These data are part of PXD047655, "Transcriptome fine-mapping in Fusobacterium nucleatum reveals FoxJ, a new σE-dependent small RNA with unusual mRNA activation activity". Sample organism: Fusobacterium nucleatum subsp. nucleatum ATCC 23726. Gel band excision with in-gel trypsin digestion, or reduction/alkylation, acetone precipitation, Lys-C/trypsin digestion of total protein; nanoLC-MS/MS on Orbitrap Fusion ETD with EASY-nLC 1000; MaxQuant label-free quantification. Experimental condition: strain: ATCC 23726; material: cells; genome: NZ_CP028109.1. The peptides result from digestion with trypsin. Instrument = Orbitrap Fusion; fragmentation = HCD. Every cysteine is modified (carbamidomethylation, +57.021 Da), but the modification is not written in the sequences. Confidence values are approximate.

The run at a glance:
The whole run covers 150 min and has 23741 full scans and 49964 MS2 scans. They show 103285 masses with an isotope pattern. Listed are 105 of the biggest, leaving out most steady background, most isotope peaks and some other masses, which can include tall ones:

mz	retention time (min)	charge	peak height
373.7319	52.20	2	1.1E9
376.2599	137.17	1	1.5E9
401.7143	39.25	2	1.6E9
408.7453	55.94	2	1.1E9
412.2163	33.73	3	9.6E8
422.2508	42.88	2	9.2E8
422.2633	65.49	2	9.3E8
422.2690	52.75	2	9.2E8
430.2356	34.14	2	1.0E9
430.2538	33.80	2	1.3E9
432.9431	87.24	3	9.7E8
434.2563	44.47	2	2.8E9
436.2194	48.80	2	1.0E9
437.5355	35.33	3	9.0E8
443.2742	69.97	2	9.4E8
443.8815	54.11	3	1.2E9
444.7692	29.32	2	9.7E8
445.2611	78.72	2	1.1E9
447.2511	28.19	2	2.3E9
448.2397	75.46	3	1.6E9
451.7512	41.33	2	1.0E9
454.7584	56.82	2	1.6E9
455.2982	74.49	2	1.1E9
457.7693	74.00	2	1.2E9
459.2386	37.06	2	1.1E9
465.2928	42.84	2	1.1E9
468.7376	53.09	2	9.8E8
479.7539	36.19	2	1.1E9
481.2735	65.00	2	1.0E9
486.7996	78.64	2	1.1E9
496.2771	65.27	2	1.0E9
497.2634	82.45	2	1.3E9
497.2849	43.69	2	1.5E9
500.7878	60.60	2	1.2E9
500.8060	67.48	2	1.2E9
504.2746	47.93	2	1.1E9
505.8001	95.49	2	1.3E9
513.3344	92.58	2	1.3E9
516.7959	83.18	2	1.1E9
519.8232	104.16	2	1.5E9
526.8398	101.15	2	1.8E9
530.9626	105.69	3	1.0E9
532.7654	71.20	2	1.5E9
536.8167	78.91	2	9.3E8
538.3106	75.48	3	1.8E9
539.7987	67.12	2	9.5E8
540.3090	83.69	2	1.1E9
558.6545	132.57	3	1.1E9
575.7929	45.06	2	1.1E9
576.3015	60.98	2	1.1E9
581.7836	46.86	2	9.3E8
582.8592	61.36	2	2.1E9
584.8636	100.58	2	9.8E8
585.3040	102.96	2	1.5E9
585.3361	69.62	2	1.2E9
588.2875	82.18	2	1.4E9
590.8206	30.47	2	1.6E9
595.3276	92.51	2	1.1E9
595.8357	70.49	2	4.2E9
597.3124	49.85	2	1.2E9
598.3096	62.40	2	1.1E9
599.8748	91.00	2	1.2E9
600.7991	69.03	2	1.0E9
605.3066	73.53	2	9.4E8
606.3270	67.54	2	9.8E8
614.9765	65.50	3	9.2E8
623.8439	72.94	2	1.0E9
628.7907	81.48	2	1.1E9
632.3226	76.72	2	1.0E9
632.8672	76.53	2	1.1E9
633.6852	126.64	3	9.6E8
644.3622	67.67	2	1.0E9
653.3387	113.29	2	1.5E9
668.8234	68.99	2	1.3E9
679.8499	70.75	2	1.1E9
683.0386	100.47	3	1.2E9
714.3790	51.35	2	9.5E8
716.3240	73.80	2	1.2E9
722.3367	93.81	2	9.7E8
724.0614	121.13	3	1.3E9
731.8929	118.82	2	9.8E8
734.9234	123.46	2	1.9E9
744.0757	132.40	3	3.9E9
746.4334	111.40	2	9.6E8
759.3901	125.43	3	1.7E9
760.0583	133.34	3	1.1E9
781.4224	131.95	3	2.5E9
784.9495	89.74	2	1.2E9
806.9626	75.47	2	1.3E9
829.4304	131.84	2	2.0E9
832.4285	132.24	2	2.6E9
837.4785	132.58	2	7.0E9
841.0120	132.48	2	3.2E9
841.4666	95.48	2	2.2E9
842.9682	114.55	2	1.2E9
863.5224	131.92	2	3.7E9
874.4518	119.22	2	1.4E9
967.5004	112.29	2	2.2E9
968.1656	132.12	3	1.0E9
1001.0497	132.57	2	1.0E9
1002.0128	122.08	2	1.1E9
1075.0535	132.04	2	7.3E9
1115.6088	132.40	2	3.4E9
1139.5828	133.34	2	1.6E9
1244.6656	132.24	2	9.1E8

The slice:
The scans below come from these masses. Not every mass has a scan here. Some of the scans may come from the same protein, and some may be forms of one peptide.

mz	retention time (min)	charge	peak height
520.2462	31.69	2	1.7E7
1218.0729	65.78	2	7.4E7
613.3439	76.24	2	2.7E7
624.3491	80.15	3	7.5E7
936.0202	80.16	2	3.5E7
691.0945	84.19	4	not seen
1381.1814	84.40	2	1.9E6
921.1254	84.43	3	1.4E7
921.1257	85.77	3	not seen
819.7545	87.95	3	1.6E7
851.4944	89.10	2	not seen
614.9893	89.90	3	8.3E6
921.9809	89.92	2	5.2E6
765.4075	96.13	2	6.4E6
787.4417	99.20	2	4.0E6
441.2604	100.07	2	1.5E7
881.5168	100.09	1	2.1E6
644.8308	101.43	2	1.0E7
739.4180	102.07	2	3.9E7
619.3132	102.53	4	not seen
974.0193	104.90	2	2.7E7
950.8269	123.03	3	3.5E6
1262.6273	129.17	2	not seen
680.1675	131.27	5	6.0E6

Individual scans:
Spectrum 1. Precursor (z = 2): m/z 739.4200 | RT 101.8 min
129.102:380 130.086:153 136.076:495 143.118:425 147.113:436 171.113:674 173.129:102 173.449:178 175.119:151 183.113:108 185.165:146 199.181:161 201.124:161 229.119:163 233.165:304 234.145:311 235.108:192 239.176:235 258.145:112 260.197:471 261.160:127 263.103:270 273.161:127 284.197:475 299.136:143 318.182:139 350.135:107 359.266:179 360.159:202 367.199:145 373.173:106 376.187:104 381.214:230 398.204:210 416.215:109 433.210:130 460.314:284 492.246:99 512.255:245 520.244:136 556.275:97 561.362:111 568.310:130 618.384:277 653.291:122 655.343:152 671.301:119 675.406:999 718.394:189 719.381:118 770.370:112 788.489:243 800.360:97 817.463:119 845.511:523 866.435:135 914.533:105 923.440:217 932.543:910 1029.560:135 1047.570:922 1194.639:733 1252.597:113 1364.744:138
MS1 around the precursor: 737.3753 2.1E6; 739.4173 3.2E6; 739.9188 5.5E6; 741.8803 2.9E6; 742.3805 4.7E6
Putative peptide: IGIFDSGLGGTTVLK - 0.99
Source protein: Glutamate racemase (murI, Q8REE6)
Peak labels: 129.102 = y1-18, 130.086 = y1-17, 143.118 = a2, 147.113 = y1, 171.113 = b2, 173.129 = internal TV-28, 183.113 = internal TV-18, 201.124 = internal TV, 233.165 = internal IF-28, 235.108 = internal FD-28, 258.145 = internal SGL, 260.197 = y2, 261.160 = internal IF, 263.103 = internal FD, 284.197 = b3, 318.182 = internal GIF, 350.135 = internal FDS, 359.266 = y3, 373.173 = internal DSGL, 376.187 = internal IFD, 433.210 = internal GIFD, 460.314 = y4, 561.362 = y5, 618.384 = y6, 675.406 = y7, 788.489 = y8, 845.511 = y9, 914.533 = y10-18, 932.543 = y10, 1029.560 = y11-18, 1047.570 = y11, 1194.639 = y12, 1364.744 = y14

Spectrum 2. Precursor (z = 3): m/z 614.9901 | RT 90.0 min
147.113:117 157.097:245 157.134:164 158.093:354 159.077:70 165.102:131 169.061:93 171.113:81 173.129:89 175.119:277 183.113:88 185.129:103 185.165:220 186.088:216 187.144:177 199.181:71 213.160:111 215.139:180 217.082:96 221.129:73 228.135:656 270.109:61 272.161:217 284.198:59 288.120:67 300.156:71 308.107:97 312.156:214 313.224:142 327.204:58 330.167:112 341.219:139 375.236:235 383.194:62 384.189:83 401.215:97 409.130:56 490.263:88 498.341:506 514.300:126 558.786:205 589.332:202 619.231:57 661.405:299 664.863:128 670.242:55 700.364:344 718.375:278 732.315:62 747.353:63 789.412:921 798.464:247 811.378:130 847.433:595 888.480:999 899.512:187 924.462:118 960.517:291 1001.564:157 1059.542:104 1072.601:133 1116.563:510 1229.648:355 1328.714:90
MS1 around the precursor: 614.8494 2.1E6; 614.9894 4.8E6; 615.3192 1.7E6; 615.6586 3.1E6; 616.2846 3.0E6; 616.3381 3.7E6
Putative peptide: NADTLVLGCTHYPLIR - 0.99
Source protein: Glutamate racemase (murI, Q8REE6)
Peak labels: 158.093 = a2, 169.061 = b2-17, 175.119 = y1, 186.088 = b2, 270.109 = internal ADT-18, 288.120 = internal ADT, 312.156 = internal DTL-18, 330.167 = internal DTL, 498.341 = y4, 558.786 = y9^2, 661.405 = y5, 664.863 = y11^2, 798.464 = y6, 899.512 = y7, 1059.542 = y8, 1116.563 = y9, 1229.648 = y10, 1328.714 = y11

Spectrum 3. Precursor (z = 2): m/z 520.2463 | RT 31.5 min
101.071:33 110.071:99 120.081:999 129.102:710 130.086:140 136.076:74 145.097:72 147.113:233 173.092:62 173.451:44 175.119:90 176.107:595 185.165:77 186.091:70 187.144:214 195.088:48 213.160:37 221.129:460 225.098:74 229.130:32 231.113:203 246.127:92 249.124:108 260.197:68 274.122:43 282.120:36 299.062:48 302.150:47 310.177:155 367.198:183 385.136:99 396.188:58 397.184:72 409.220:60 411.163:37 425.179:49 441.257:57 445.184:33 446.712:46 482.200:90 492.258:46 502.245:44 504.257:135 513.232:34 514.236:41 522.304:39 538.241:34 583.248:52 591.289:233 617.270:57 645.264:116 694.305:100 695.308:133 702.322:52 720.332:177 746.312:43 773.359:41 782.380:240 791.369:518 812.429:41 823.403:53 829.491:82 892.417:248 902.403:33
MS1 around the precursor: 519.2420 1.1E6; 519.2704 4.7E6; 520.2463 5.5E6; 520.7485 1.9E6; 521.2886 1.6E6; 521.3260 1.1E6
Putative peptide: FTAESHGYK - 0.99
Source protein: Glutamate racemase (murI, Q8REE6)
Peak labels: 110.071 = immonium H, 120.081 = immonium F, 129.102 = y1-18, 130.086 = y1-17, 136.076 = immonium Y, 145.097 = internal TA-28, 147.113 = y1, 173.092 = internal TA, 195.088 = internal HG, 221.129 = a2, 225.098 = internal SH, 231.113 = b2-18, 249.124 = b2, 282.120 = internal SHG, 302.150 = b3-18, 310.177 = y2, 367.198 = y3, 396.188 = y7^2, 411.163 = internal ESHG, 425.179 = internal AESH, 445.184 = internal SHGY, 446.712 = y8^2, 504.257 = y4, 591.289 = y5, 702.322 = y6-18, 720.332 = y6, 773.359 = y7-18, 791.369 = y7, 892.417 = y8

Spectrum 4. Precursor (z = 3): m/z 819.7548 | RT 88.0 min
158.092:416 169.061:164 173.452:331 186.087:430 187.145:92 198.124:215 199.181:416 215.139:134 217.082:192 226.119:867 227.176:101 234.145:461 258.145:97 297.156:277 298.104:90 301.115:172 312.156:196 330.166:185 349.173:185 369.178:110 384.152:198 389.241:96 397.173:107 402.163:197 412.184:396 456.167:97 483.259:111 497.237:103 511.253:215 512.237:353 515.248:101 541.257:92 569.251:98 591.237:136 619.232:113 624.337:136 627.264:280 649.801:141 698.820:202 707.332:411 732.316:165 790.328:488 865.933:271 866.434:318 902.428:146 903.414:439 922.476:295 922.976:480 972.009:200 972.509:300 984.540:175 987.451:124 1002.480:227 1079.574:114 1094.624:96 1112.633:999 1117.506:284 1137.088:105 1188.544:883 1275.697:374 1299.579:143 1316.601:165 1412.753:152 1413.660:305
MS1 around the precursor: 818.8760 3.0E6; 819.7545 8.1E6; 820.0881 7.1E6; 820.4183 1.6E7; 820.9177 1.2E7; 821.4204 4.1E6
Compared with scan 2, this peptide measures about 614.29 Da heavier. The peaks in common include scan 2's b2. Shifted by that mass, divided by the ion's charge: that scan's y4 to 1112.633 (y9 here), y5 to 1275.697 (y10 here), y6 to 1412.753 (y11 here), y9^2 to 865.933 (y14^2 here), y11^2 to 972.009 (y16^2 here).
Putative peptide: NADTLVLGCTHYPLIREDIEK - 0.99
Source protein: Glutamate racemase (murI, Q8REE6)
Peak labels: 158.092 = a2, 169.061 = b2-17, 186.087 = b2, 258.145 = y2-18, 301.115 = b3, 312.156 = internal DTL-18, 330.166 = internal DTL, 384.152 = b4-18, 389.241 = y3, 402.163 = b4, 456.167 = internal GCTH, 497.237 = b5-18, 515.248 = b5, 865.933 = y14^2, 866.434 = y14^2 isotope, 922.476 = y15^2, 922.976 = y15^2 isotope, 972.009 = y16^2, 972.509 = y16^2 isotope, 1094.624 = y9-18, 1112.633 = y9, 1275.697 = y10, 1412.753 = y11
Likely co-fragmented peptide: IIPQADVLYDYDSK [z=2] - 227.176 = b2, 234.145 = y2, 349.173 = y3, 512.237 = y4, 627.264 = y5, 790.328 = y6, 903.414 = y7, 1002.480 = y8, 1117.506 = y9, 1188.544 = y10, 1316.601 = y11, 1413.660 = y12

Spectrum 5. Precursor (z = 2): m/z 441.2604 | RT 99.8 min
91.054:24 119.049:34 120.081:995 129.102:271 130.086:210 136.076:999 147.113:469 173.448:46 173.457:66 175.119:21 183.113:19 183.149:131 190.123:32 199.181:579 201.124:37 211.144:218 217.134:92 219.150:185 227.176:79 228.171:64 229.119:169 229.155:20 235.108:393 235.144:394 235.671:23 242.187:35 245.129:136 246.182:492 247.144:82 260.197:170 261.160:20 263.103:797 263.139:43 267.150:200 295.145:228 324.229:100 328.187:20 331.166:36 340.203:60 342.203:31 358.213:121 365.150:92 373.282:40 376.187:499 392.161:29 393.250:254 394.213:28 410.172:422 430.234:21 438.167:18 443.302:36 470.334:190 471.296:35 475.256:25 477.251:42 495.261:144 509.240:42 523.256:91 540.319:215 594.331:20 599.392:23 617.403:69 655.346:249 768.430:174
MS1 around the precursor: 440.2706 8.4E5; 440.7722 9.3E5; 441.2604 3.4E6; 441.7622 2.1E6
Putative peptide: ILDFFVK - 0.99
Source protein: Glutamate racemase (murI, Q8REE6)
Peak labels: 120.081 = immonium F, 129.102 = y1-18, 130.086 = y1-17, 147.113 = y1, 199.181 = a2, 227.176 = b2, 228.171 = y2-18, 229.155 = y2-17, 246.182 = y2, 342.203 = b3, 376.187 = internal LDF, 393.250 = y3, 394.213 = internal FFV, 410.172 = internal DFF, 509.240 = internal DFFV, 523.256 = internal LDFF, 540.319 = y4, 655.346 = y5, 768.430 = y6

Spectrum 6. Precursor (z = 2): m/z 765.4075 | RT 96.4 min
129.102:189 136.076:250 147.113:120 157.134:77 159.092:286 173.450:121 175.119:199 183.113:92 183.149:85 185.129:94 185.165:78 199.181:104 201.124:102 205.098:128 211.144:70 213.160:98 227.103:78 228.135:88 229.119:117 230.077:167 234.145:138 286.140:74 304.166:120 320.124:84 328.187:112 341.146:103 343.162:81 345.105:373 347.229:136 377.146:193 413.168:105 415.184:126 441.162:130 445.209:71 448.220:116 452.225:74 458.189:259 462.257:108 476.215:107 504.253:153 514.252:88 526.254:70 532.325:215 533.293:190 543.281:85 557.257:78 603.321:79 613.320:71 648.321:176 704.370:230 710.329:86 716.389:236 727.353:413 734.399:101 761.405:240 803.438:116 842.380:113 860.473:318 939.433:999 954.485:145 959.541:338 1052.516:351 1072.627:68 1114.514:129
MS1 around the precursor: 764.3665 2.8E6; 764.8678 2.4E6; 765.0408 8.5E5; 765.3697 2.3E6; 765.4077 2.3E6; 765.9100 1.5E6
Putative peptide: IN(+0.98)NDIVVLDADLSK - 0.90 / INN(+0.98)DIVVLDADLSK - 0.05
These differ only in where the modification sits.
Source protein: Transketolase, pyridine binding domain protein (tkt2, D5RFZ1)
Peak labels (first sequence): 129.102 = y1-18, 147.113 = y1, 201.124 = a2, 229.119 = b2, 234.145 = y2, 328.187 = internal DIV, 343.162 = b3, 345.105 = internal N(+0.98)ND, 347.229 = y3, 415.184 = internal LDAD, 441.162 = b4-17, 458.189 = b4, 462.257 = y4, 533.293 = y5, 648.321 = y6, 761.405 = y7, 860.473 = y8, 959.541 = y9, 1072.627 = y10

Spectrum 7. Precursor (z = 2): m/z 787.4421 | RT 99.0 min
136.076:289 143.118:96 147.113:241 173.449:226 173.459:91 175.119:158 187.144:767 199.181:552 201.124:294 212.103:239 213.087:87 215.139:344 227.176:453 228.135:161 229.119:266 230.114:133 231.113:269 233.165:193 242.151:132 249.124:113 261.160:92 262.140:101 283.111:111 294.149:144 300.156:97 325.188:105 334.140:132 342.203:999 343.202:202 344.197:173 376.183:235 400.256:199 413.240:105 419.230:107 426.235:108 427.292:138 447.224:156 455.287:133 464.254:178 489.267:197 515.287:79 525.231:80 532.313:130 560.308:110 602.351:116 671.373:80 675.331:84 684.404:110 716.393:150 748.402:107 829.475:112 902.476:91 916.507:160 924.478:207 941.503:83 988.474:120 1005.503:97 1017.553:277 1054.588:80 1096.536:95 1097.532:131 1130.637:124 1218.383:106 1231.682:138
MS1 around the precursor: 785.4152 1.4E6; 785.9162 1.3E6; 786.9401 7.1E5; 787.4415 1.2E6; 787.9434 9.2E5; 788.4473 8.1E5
Putative peptide: TIQTLTSLNLLNDK - 0.99
Source protein: Glutamate racemase (murI, Q8REE6)
Peak labels: 147.113 = y1, 187.144 = a2, 215.139 = b2, 262.140 = y2, 325.188 = b3-18, 343.202 = b3, 376.183 = y3, 426.235 = b4-18, 489.267 = y4, 602.351 = y5, 671.373 = y12-18^2, 716.393 = y6, 829.475 = y7, 916.507 = y8, 1017.553 = y9, 1130.637 = y10, 1231.682 = y11
Likely co-fragmented peptide: LLDLIQEGNIGLM(+15.99)K [z=2] - 227.176 = b2, 294.149 = y2, 342.203 = b3, 455.287 = b4, 464.254 = y4, 748.402 = y7, 1005.503 = y9

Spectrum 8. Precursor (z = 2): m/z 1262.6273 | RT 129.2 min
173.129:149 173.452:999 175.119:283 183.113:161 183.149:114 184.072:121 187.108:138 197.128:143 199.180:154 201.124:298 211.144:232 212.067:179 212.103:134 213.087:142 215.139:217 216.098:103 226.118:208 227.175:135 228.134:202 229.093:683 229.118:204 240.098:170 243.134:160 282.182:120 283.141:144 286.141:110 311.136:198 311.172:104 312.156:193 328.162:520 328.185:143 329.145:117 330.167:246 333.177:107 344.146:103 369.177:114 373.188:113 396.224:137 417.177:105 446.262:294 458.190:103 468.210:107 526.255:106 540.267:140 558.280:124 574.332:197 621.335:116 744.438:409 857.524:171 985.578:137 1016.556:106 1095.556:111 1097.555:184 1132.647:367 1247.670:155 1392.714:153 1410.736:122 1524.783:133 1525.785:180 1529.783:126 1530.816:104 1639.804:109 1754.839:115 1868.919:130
Putative peptide: LDVETVLDDNYDFQIGIANTLR - 0.99
Source protein: Transketolase, pyridine binding domain protein (tkt2, D5RFZ1)
Peak labels: 175.119 = y1, 201.124 = a2, 229.118 = b2, 312.156 = internal VET-18, 328.185 = b3, 330.167 = internal VET, 344.146 = internal DVE, 458.190 = internal LDDN, 540.267 = b5-18, 558.280 = b5, 574.332 = y5, 744.438 = y7, 857.524 = y8, 985.578 = y9, 1132.647 = y10, 1247.670 = y11, 1392.714 = y12-18, 1410.736 = y12, 1524.783 = y13, 1525.785 = y13 isotope, 1639.804 = y14, 1754.839 = y15

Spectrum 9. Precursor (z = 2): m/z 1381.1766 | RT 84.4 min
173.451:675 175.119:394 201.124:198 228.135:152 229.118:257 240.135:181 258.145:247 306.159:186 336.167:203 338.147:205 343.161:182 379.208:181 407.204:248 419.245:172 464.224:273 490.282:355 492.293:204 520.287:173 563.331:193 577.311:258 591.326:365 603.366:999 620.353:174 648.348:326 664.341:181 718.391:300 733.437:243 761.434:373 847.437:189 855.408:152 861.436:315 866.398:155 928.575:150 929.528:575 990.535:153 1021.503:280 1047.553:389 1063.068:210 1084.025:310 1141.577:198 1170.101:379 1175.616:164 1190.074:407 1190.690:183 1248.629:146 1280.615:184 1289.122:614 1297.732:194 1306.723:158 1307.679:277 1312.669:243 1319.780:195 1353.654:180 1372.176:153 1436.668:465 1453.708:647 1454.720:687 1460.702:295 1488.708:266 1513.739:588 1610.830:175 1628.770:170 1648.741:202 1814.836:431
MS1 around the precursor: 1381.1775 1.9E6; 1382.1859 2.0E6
Putative peptide: IAPTHAGISVGEDGGSHQSIEDIALMR - 0.90
Source protein: Transketolase, pyridine binding domain protein (tkt2, D5RFZ1)
Peak labels: 175.119 = y1, 201.124 = internal IS, 229.118 = internal DI, 240.135 = internal GIS-18, 258.145 = internal GIS, 306.159 = y2, 336.167 = internal PTH, 379.208 = internal HAGI, 407.204 = internal APTH, 419.245 = y3, 464.224 = internal PTHAG, 490.282 = y4, 492.293 = a5, 520.287 = b5, 563.331 = a6, 577.311 = internal PTHAGI, 591.326 = b6, 603.366 = y5, 620.353 = a7, 648.348 = b7, 718.391 = y6, 733.437 = a8, 761.434 = b8, 847.437 = y7, 929.528 = b10-18, 1047.553 = y9, 1175.616 = y10, 1190.074 = y23^2, 1248.629 = b13, 1280.615 = y25-17^2, 1289.122 = y25^2, 1312.669 = y11, 1372.176 = p-18^2, 1513.739 = y14, 1628.770 = y15, 1814.836 = y17

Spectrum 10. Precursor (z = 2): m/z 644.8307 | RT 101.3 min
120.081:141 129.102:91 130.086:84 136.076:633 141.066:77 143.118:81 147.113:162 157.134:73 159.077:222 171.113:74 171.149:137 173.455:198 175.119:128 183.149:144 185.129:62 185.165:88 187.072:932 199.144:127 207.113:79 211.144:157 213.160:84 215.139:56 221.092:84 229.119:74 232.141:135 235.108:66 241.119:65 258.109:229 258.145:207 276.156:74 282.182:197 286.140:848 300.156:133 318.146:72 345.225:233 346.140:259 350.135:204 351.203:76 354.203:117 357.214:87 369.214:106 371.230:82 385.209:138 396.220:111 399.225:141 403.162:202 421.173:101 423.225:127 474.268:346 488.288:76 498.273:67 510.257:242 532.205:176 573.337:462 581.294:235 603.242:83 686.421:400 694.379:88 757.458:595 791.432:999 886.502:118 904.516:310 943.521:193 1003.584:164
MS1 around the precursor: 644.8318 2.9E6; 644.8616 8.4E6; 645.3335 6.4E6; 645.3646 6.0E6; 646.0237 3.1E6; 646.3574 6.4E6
Putative peptide: (-17.03)-QAYGEALVELGR - 0.99
Source protein: Transketolase, pyridine binding domain protein (tkt2, D5RFZ1)
Peak labels: 136.076 = immonium Y, 175.119 = y1, 232.141 = y2, 258.109 = internal GEA, 300.156 = internal ELG, 318.146 = a3, 345.225 = y3, 346.140 = b3, 350.135 = internal YGE, 399.225 = internal VELG, 403.162 = b4, 421.173 = internal AYGE, 474.268 = y4, 532.205 = b5, 573.337 = y5, 603.242 = b6, 686.421 = y6, 757.458 = y7, 886.502 = y8, 943.521 = y9
Likely co-fragmented peptide: GEVVLPLASFEK [z=2] - 147.113 = y1, 187.072 = b2, 276.156 = y2, 286.140 = b3, 385.209 = b4, 423.225 = y3, 510.257 = y4, 581.294 = y5, 694.379 = y6, 791.432 = y7, 904.516 = y8, 1003.584 = y9

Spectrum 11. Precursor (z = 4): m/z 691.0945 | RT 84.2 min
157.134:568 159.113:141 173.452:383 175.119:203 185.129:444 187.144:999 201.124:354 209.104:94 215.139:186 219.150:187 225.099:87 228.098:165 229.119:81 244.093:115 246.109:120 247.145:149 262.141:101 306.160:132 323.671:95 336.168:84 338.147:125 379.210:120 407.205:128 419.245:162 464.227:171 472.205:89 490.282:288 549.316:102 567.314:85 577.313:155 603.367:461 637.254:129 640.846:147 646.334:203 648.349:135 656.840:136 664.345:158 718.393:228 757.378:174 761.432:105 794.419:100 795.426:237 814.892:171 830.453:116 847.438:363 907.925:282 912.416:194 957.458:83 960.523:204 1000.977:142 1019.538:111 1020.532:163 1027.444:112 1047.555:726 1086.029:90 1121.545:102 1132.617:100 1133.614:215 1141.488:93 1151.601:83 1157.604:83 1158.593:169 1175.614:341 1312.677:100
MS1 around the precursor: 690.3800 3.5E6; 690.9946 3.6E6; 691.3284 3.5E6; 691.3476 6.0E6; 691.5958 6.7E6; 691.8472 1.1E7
The same neutral mass as scan 9, in a different charge state and at about the same time. Shared peaks include that scan's y3, y4, y5, y6, y7, y9, y10 and y11.
Putative peptide: IAPTHAGISVGEDGGSHQSIEDIALMR - 0.99
Source protein: Transketolase, pyridine binding domain protein (tkt2, D5RFZ1)
Peak labels: 157.134 = a2, 175.119 = y1, 185.129 = b2, 201.124 = internal IS, 209.104 = internal HA, 225.099 = internal SH, 229.119 = internal DI, 306.160 = y2, 336.168 = internal PTH, 379.210 = internal HAGI, 407.205 = internal APTH, 419.245 = y3, 464.227 = internal PTHAG, 490.282 = y4, 577.313 = internal PTHAGI, 603.367 = y5, 648.349 = b7, 656.840 = y11^2, 718.393 = y6, 757.378 = y14^2, 761.432 = b8, 814.892 = y15^2, 830.453 = b9-18, 847.438 = y7, 907.925 = y17^2, 957.458 = y18^2, 960.523 = y8, 1000.977 = y19^2, 1047.555 = y9, 1086.029 = y21^2, 1121.545 = y22^2, 1157.604 = y10-18, 1158.593 = y10-17, 1175.614 = y10, 1312.677 = y11

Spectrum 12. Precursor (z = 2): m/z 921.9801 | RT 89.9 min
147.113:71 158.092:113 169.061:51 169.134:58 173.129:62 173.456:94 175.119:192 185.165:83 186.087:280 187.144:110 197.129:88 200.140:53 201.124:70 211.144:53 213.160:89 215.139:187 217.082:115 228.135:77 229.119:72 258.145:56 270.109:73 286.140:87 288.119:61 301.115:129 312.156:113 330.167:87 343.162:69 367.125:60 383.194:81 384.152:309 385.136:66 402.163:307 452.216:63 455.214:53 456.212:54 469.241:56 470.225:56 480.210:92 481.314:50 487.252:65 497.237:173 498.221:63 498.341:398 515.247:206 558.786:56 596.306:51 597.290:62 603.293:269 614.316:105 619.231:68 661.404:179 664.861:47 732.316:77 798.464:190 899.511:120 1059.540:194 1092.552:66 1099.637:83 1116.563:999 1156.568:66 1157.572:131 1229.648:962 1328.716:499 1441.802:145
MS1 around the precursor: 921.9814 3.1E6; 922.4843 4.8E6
The same neutral mass as scan 2, in a different charge state and at about the same time. Shared peaks include scan 2's y6, y7, y8, y9, y9^2, y10, y11 and y11^2.
Putative peptide: NADTLVLGCTHYPLIR - 0.99
Source protein: Glutamate racemase (murI, Q8REE6)
Peak labels: 158.092 = a2, 169.061 = b2-17, 175.119 = y1, 185.165 = internal LV-28, 186.087 = b2, 187.144 = internal TL-28, 197.129 = internal TL-18, 211.144 = internal PL, 213.160 = internal LV, 215.139 = internal TL, 217.082 = internal DT, 270.109 = internal ADT-18, 288.119 = internal ADT, 301.115 = b3, 312.156 = internal DTL-18, 330.167 = internal DTL, 384.152 = b4-18, 385.136 = b4-17, 402.163 = b4, 481.314 = y4-17, 487.252 = a5, 497.237 = b5-18, 498.221 = b5-17, 498.341 = y4, 515.247 = b5, 558.786 = y9^2, 596.306 = b6-18, 597.290 = b6-17, 614.316 = b6, 661.404 = y5, 664.861 = y11^2, 798.464 = y6, 899.511 = y7, 1059.540 = y8, 1116.563 = y9, 1229.648 = y10, 1328.716 = y11, 1441.802 = y12

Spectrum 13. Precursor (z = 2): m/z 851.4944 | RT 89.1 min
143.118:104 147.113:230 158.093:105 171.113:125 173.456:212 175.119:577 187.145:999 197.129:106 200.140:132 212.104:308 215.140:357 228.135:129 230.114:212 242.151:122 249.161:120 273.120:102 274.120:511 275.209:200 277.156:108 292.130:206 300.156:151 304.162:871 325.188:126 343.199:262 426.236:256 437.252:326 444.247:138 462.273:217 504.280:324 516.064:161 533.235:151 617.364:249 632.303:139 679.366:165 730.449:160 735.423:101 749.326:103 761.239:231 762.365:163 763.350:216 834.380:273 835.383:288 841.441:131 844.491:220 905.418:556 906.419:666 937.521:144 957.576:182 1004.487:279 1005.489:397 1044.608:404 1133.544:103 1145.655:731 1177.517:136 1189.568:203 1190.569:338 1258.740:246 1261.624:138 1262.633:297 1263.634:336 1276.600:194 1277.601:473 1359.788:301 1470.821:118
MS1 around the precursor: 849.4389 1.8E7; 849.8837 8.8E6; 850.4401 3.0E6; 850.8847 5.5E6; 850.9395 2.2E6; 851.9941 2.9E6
Against scan 7, this peptide measures about 128.10 Da heavier. Recurring here: scan 7's b2, b3 and y1. Moved by the same mass: scan 7's y3 to 504.280 (y4 here), y4 to 617.364 (y5 here), y5 to 730.449 (y6 here), y6 to 844.491 (y7 here), y7 to 957.576 (y8 here).
Putative peptide: TIQTLTSLNLLNDKK - 0.99
Source protein: Glutamate racemase (murI, Q8REE6)
Peak labels: 147.113 = y1, 187.145 = a2, 197.129 = b2-18, 215.140 = b2, 275.209 = y2, 325.188 = b3-18, 343.199 = b3, 426.236 = b4-18, 444.247 = b4, 504.280 = y4, 617.364 = y5, 730.449 = y6, 735.423 = y13-18^2, 844.491 = y7, 957.576 = y8, 1044.608 = y9, 1145.655 = y10, 1258.740 = y11, 1359.788 = y12, 1470.821 = y13-17

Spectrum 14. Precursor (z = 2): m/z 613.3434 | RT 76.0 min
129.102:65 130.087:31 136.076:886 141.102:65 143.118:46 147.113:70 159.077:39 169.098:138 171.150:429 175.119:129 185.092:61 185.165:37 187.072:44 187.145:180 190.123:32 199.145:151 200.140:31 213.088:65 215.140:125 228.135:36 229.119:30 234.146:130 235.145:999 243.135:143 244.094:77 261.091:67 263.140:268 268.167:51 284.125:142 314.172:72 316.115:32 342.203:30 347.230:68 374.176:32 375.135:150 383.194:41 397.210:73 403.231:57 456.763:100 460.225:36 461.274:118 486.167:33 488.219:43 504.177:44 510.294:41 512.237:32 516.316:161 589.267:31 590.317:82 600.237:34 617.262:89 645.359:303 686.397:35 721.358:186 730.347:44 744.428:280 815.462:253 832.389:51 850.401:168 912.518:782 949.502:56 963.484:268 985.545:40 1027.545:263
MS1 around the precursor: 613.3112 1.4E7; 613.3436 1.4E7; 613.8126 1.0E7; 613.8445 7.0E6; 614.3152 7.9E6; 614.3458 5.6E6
Putative peptide: VVDPAVEIVER - 0.99
Source protein: Glutamate racemase (murI, Q8REE6)
Peak labels: 171.150 = a2, 175.119 = y1, 199.145 = b2, 268.167 = internal PAV, 284.125 = internal DPA, 314.172 = b3, 342.203 = internal VEI, 383.194 = internal VDPA, 397.210 = internal PAVE, 403.231 = y3, 456.763 = y8^2, 510.294 = internal PAVEI, 516.316 = y4, 645.359 = y5, 744.428 = y6, 815.462 = y7, 912.518 = y8, 1027.545 = y9
Likely co-fragmented peptide: YVLEMENISK [z=2] - 147.113 = y1, 234.146 = y2, 263.140 = b2, 347.230 = y3, 461.274 = y4, 590.317 = y5, 721.358 = y6, 850.401 = y7, 963.484 = y8

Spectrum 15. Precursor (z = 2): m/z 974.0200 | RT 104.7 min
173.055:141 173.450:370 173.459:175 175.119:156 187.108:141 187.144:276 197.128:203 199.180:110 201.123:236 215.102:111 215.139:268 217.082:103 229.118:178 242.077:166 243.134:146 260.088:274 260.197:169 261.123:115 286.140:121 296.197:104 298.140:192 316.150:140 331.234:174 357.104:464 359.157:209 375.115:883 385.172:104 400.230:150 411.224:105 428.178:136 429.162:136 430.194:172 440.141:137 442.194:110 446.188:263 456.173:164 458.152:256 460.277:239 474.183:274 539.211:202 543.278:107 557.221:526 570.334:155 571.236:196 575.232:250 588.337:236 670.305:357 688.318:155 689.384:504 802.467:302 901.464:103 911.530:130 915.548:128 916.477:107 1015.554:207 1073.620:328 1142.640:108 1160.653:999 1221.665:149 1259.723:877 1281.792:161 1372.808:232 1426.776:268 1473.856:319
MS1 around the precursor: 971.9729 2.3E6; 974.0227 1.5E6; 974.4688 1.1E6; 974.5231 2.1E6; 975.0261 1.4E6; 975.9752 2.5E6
Putative peptide: DGSDVTIVSTGLLTQEALK - 0.99
Source protein: Transketolase, pyridine binding domain protein (tkt2, D5RFZ1)
Peak labels: 173.055 = b2, 187.108 = internal VS, 187.144 = internal TI-28, 197.128 = internal TI-18, 201.123 = internal VT, 215.102 = internal DV, 215.139 = internal TI, 242.077 = b3-18, 260.088 = b3, 260.197 = y2, 298.140 = internal DVT-18, 316.150 = internal DVT, 331.234 = y3, 357.104 = b4-18, 359.157 = internal TQE, 375.115 = b4, 430.194 = internal TQEA, 446.188 = a5, 456.173 = b5-18, 460.277 = y4, 474.183 = b5, 557.221 = b6-18, 575.232 = b6, 588.337 = y5, 670.305 = b7-18, 688.318 = b7, 689.384 = y6, 802.467 = y7, 915.548 = y8, 1073.620 = y10, 1142.640 = y11-18, 1160.653 = y11, 1259.723 = y12, 1372.808 = y13, 1473.856 = y14

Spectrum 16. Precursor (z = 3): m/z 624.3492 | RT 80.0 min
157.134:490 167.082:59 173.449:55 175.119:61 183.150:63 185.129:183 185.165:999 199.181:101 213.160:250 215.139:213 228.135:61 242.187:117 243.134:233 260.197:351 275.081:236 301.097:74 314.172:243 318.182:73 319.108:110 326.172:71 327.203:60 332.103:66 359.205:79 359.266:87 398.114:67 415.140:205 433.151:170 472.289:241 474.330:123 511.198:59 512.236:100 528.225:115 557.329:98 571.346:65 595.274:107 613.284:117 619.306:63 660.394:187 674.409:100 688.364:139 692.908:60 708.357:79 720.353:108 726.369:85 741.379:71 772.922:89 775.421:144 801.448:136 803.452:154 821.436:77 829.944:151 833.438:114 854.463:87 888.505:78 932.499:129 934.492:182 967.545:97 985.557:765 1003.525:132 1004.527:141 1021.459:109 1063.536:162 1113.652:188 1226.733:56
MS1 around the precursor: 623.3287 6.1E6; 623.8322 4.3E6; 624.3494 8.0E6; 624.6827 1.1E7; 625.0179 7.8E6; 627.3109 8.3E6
Putative peptide: VINCGTIKPLDGETILK - 0.99
Source protein: Transketolase, pyridine binding domain protein (tkt2, D5RFZ1)
Peak labels: 185.165 = a2, 213.160 = b2, 215.139 = internal TI, 228.135 = internal IN, 242.187 = y2-18, 260.197 = y2, 275.081 = internal NC, 301.097 = internal CGT-18, 319.108 = internal CGT, 326.172 = internal PLD, 327.203 = b3, 332.103 = internal NCG, 433.151 = internal NCGT, 474.330 = y4, 512.236 = internal PLDGE, 557.329 = y10^2, 613.284 = internal PLDGET, 660.394 = y6, 692.908 = y13^2, 772.922 = y14^2, 775.421 = y7, 821.436 = y15-17^2, 829.944 = y15^2, 888.505 = y8, 967.545 = y9-18, 985.557 = y9, 1113.652 = y10, 1226.733 = y11
Likely co-fragmented peptide: GFIVLTGETGAGK [z=2] - 318.182 = b3, 619.306 = y7, 720.353 = y8, 833.438 = y9

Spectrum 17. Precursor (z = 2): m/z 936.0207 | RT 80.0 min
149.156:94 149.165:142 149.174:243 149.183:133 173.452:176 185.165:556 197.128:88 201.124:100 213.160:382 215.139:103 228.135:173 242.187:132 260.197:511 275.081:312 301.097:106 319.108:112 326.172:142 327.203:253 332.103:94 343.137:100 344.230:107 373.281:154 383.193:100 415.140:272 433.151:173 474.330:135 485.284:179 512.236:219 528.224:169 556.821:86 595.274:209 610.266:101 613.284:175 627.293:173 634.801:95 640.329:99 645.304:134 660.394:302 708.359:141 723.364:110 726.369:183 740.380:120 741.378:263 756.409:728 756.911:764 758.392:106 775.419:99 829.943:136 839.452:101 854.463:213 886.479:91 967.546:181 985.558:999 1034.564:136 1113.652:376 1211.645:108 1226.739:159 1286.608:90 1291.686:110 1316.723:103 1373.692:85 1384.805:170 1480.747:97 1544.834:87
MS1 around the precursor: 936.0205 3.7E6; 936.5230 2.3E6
Same neutral mass as scan 16, in a different charge state and at about the same time. The peaks in common include scan 16's y2, y4, y6, y7, y9, y10, y11 and y15^2.
Putative peptide: VINCGTIKPLDGETILK - 0.99
Source protein: Transketolase, pyridine binding domain protein (tkt2, D5RFZ1)
Peak labels: 185.165 = a2, 197.128 = internal TI-18, 213.160 = b2, 215.139 = internal TI, 228.135 = internal IN, 242.187 = y2-18, 260.197 = y2, 275.081 = internal NC, 301.097 = internal CGT-18, 319.108 = internal CGT, 326.172 = internal PLD, 327.203 = b3, 332.103 = internal NCG, 373.281 = y3, 383.193 = internal PLDG, 433.151 = internal NCGT, 474.330 = y4, 512.236 = internal PLDGE, 613.284 = internal PLDGET, 627.293 = b6-18, 645.304 = b6, 660.394 = y6, 740.380 = b7-18, 758.392 = b7, 775.419 = y7, 829.943 = y15^2, 886.479 = b8, 967.546 = y9-18, 985.558 = y9, 1113.652 = y10, 1211.645 = b11, 1226.739 = y11, 1384.805 = y13, 1480.747 = b14-18, 1544.834 = y14

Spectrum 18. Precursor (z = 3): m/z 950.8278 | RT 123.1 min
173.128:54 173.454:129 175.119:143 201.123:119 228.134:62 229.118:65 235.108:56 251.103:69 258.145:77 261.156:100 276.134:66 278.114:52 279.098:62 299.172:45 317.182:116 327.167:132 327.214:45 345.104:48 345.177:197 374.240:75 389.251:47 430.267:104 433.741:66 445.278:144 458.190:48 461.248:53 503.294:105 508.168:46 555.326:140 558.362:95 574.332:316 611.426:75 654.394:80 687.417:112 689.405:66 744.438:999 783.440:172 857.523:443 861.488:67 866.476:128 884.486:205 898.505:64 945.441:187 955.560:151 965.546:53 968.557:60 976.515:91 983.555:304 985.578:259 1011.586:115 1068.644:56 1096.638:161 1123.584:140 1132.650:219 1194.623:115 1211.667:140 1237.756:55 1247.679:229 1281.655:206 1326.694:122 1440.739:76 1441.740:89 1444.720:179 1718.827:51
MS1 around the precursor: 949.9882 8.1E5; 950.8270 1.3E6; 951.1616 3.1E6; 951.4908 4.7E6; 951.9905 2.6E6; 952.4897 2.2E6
Against scan 8, this peptide measures about 326.22 Da heavier. The peaks in common include that scan's y1, y5, y7, y8, y9, y10 and y11. Moved by the same mass: scan 8's b2 to 555.326 (b5 here), b3 to 654.394 (b6 here), b5 to 884.486 (b8 here).
Putative peptide: LGRLDVETVLDDNYDFQIGIANTLR - 0.99
Source protein: Transketolase, pyridine binding domain protein (tkt2, D5RFZ1)
Peak labels: 173.128 = internal TV-28, 175.119 = y1, 201.123 = internal TV, 229.118 = internal LD, 251.103 = internal YD-28, 276.134 = internal FQ, 278.114 = internal NY, 279.098 = internal YD, 299.172 = internal QIG, 327.214 = b3, 345.104 = internal DDN, 389.251 = y3, 433.741 = b8-18^2, 458.190 = internal LDDN, 503.294 = y4, 508.168 = internal DDNY, 555.326 = b5, 574.332 = y5, 654.394 = b6, 687.417 = y6, 744.438 = y7, 783.440 = b7, 857.523 = y8, 866.476 = b8-18, 884.486 = b8, 955.560 = a9, 965.546 = b9-18, 968.557 = y9-17, 983.555 = b9, 985.578 = y9, 1068.644 = a10, 1096.638 = b10, 1132.650 = y10, 1211.667 = b11, 1247.679 = y11, 1326.694 = b12, 1440.739 = b13, 1441.740 = b13 isotope, 1718.827 = b15

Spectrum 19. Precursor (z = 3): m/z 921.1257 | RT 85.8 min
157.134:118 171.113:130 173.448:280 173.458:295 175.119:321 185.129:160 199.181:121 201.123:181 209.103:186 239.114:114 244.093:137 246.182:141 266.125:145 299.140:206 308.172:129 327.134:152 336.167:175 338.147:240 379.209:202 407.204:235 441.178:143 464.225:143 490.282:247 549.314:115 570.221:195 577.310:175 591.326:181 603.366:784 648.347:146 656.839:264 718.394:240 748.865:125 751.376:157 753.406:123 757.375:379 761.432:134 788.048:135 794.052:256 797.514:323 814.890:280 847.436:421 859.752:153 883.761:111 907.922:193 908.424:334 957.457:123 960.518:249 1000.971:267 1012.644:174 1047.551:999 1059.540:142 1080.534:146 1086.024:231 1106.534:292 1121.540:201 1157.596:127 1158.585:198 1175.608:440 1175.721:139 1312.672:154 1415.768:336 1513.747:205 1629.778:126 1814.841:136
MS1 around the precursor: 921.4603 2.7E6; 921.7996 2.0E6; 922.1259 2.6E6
The same neutral mass as scan 11, in a different charge state, but 2 min later. Recurring here: scan 11's y11^2, y14^2, y15^2, y17^2, y18^2, y19^2, y21^2 and y22^2.
Putative peptide: IAPTHAGISVGEDGGSHQSIEDIALMR - 0.99
Source protein: Transketolase, pyridine binding domain protein (tkt2, D5RFZ1)
Peak labels: 157.134 = a2, 171.113 = internal GI, 175.119 = y1, 185.129 = b2, 201.123 = internal IS, 209.103 = internal HA, 239.114 = internal TH, 266.125 = internal HQ, 336.167 = internal PTH, 379.209 = internal HAGI, 407.204 = internal APTH, 464.225 = internal PTHAG, 490.282 = y4, 577.310 = internal PTHAGI, 591.326 = b6, 603.366 = y5, 648.347 = b7, 656.839 = y11^2, 718.394 = y6, 748.865 = y14-17^2, 757.375 = y14^2, 761.432 = b8, 814.890 = y15^2, 847.436 = y7, 859.752 = y25^3, 907.922 = y17^2, 908.424 = y17^2 isotope, 957.457 = y18^2, 960.518 = y8, 1000.971 = y19^2, 1047.551 = y9, 1086.024 = y21^2, 1121.540 = y22^2, 1157.596 = y10-18, 1158.585 = y10-17, 1175.608 = y10, 1312.672 = y11, 1513.747 = y14, 1814.841 = y17

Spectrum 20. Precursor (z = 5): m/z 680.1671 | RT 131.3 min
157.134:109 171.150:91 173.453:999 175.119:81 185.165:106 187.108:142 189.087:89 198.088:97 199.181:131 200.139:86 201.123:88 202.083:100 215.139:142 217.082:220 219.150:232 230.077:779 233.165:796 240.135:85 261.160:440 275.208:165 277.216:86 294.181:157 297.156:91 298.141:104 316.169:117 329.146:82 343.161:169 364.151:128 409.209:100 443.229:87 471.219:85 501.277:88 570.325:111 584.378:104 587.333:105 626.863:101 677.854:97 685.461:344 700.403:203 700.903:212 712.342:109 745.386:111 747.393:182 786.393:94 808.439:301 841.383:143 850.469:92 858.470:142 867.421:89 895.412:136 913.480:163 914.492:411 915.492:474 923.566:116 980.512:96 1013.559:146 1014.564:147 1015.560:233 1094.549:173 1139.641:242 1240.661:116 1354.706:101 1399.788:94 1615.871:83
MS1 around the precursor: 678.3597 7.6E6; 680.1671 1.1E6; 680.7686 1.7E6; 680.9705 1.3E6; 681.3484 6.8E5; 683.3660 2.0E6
Putative peptide: FIITAEEHSVIGGLGSAVSEFLSETHPTLVKK - 0.90
Source protein: Transketolase, pyridine binding domain protein (tkt2, D5RFZ1)
Peak labels: 233.165 = a2, 261.160 = b2, 275.208 = y2, 364.151 = internal SEF, 570.325 = y10^2, 626.863 = y11^2, 677.854 = b13^2, 685.461 = y6, 700.403 = y12^2, 700.903 = y12^2 isotope, 808.439 = y14^2, 923.566 = y8, 1139.641 = y10, 1240.661 = b11, 1354.706 = b13, 1399.788 = y12, 1615.871 = y14

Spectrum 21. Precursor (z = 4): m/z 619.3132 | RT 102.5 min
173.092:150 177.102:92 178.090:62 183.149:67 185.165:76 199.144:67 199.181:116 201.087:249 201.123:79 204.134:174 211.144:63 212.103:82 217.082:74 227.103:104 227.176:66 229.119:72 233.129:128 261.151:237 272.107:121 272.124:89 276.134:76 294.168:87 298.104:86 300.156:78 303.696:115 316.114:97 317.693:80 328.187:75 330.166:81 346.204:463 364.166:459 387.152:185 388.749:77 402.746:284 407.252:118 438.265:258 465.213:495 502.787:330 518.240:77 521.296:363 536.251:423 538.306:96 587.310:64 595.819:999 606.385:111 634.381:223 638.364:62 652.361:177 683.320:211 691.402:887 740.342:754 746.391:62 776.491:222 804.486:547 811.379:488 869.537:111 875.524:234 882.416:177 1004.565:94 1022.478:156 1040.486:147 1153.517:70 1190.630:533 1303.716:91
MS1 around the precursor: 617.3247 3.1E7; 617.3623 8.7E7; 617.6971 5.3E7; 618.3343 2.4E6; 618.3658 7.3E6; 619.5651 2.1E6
Putative peptide: RHLNIGIAEADLMGTAAGFATCGK - 0.99
Source protein: Transketolase, pyridine binding domain protein (tkt2, D5RFZ1)
Peak labels: 173.092 = internal TA, 201.087 = internal AE, 201.123 = internal DL-28, 204.134 = y2, 229.119 = internal DL, 261.151 = b4^2, 272.124 = internal AEA, 276.134 = internal AGF, 294.168 = b2, 298.104 = internal EAD-18, 300.156 = internal ADL, 316.114 = internal EAD, 317.693 = b5^2, 346.204 = b6^2, 364.166 = y3, 387.152 = internal AEAD, 402.746 = b7^2, 407.252 = b3, 438.265 = b8^2, 465.213 = y4, 502.787 = b9^2, 518.240 = y5-18, 521.296 = b4, 536.251 = y5, 538.306 = b10^2, 587.310 = b11-17^2, 595.819 = b11^2, 606.385 = a5, 634.381 = b5, 652.361 = b12^2, 683.320 = y6, 691.402 = b6, 740.342 = y7, 746.391 = b14^2, 776.491 = a7, 804.486 = b7, 811.379 = y8, 875.524 = b8, 882.416 = y9, 1004.565 = b9, 1022.478 = y11-18, 1040.486 = y11, 1153.517 = y12-18, 1190.630 = b11, 1303.716 = b12

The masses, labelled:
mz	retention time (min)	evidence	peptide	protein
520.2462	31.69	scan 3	FTAESHGYK	murI
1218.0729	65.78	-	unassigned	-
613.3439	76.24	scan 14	VVDPAVEIVER	murI
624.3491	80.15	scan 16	VINCGTIKPLDGETILK	tkt2
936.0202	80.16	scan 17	VINCGTIKPLDGETILK	tkt2
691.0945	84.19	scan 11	IAPTHAGISVGEDGGSHQSIEDIALMR	tkt2
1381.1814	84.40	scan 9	IAPTHAGISVGEDGGSHQSIEDIALMR	tkt2
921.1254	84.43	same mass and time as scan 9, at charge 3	IAPTHAGISVGEDGGSHQSIEDIALMR	tkt2
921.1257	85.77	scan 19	IAPTHAGISVGEDGGSHQSIEDIALMR	tkt2
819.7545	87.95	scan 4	NADTLVLGCTHYPLIREDIEK	murI
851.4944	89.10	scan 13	TIQTLTSLNLLNDKK	murI
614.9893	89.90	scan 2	NADTLVLGCTHYPLIR	murI
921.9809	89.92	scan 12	NADTLVLGCTHYPLIR	murI
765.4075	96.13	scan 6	IN(+0.98)NDIVVLDADLSK (site uncertain)	tkt2
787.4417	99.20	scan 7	TIQTLTSLNLLNDK	murI
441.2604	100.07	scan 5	ILDFFVK	murI
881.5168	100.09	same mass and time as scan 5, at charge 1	ILDFFVK	murI
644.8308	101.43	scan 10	(-17.03)-QAYGEALVELGR	tkt2
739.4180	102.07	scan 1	IGIFDSGLGGTTVLK	murI
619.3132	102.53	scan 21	RHLNIGIAEADLMGTAAGFATCGK	tkt2
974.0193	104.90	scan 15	DGSDVTIVSTGLLTQEALK	tkt2
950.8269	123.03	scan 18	LGRLDVETVLDDNYDFQIGIANTLR	tkt2
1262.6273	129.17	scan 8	LDVETVLDDNYDFQIGIANTLR	tkt2
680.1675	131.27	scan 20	FIITAEEHSVIGGLGSAVSEFLSETHPTLVKK	tkt2

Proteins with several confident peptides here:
- Scans 1, 2, 3, 4, 5, 7, 12, 13 and 14: 8 peptides of Glutamate racemase (murI, Q8REE6). These scans cover residues 8-22, 60-66, 122-130, 178-198 and 204-229 of its 264 residues.
- Scans 6, 8, 9, 10, 11, 15, 16, 17, 18, 19, 20 and 21: 9 peptides of Transketolase, pyridine binding domain protein (tkt2, D5RFZ1). These scans cover residues 8-33, 47-70, 102-128, 162-205, 219-235 and 242-273 of its 309 residues.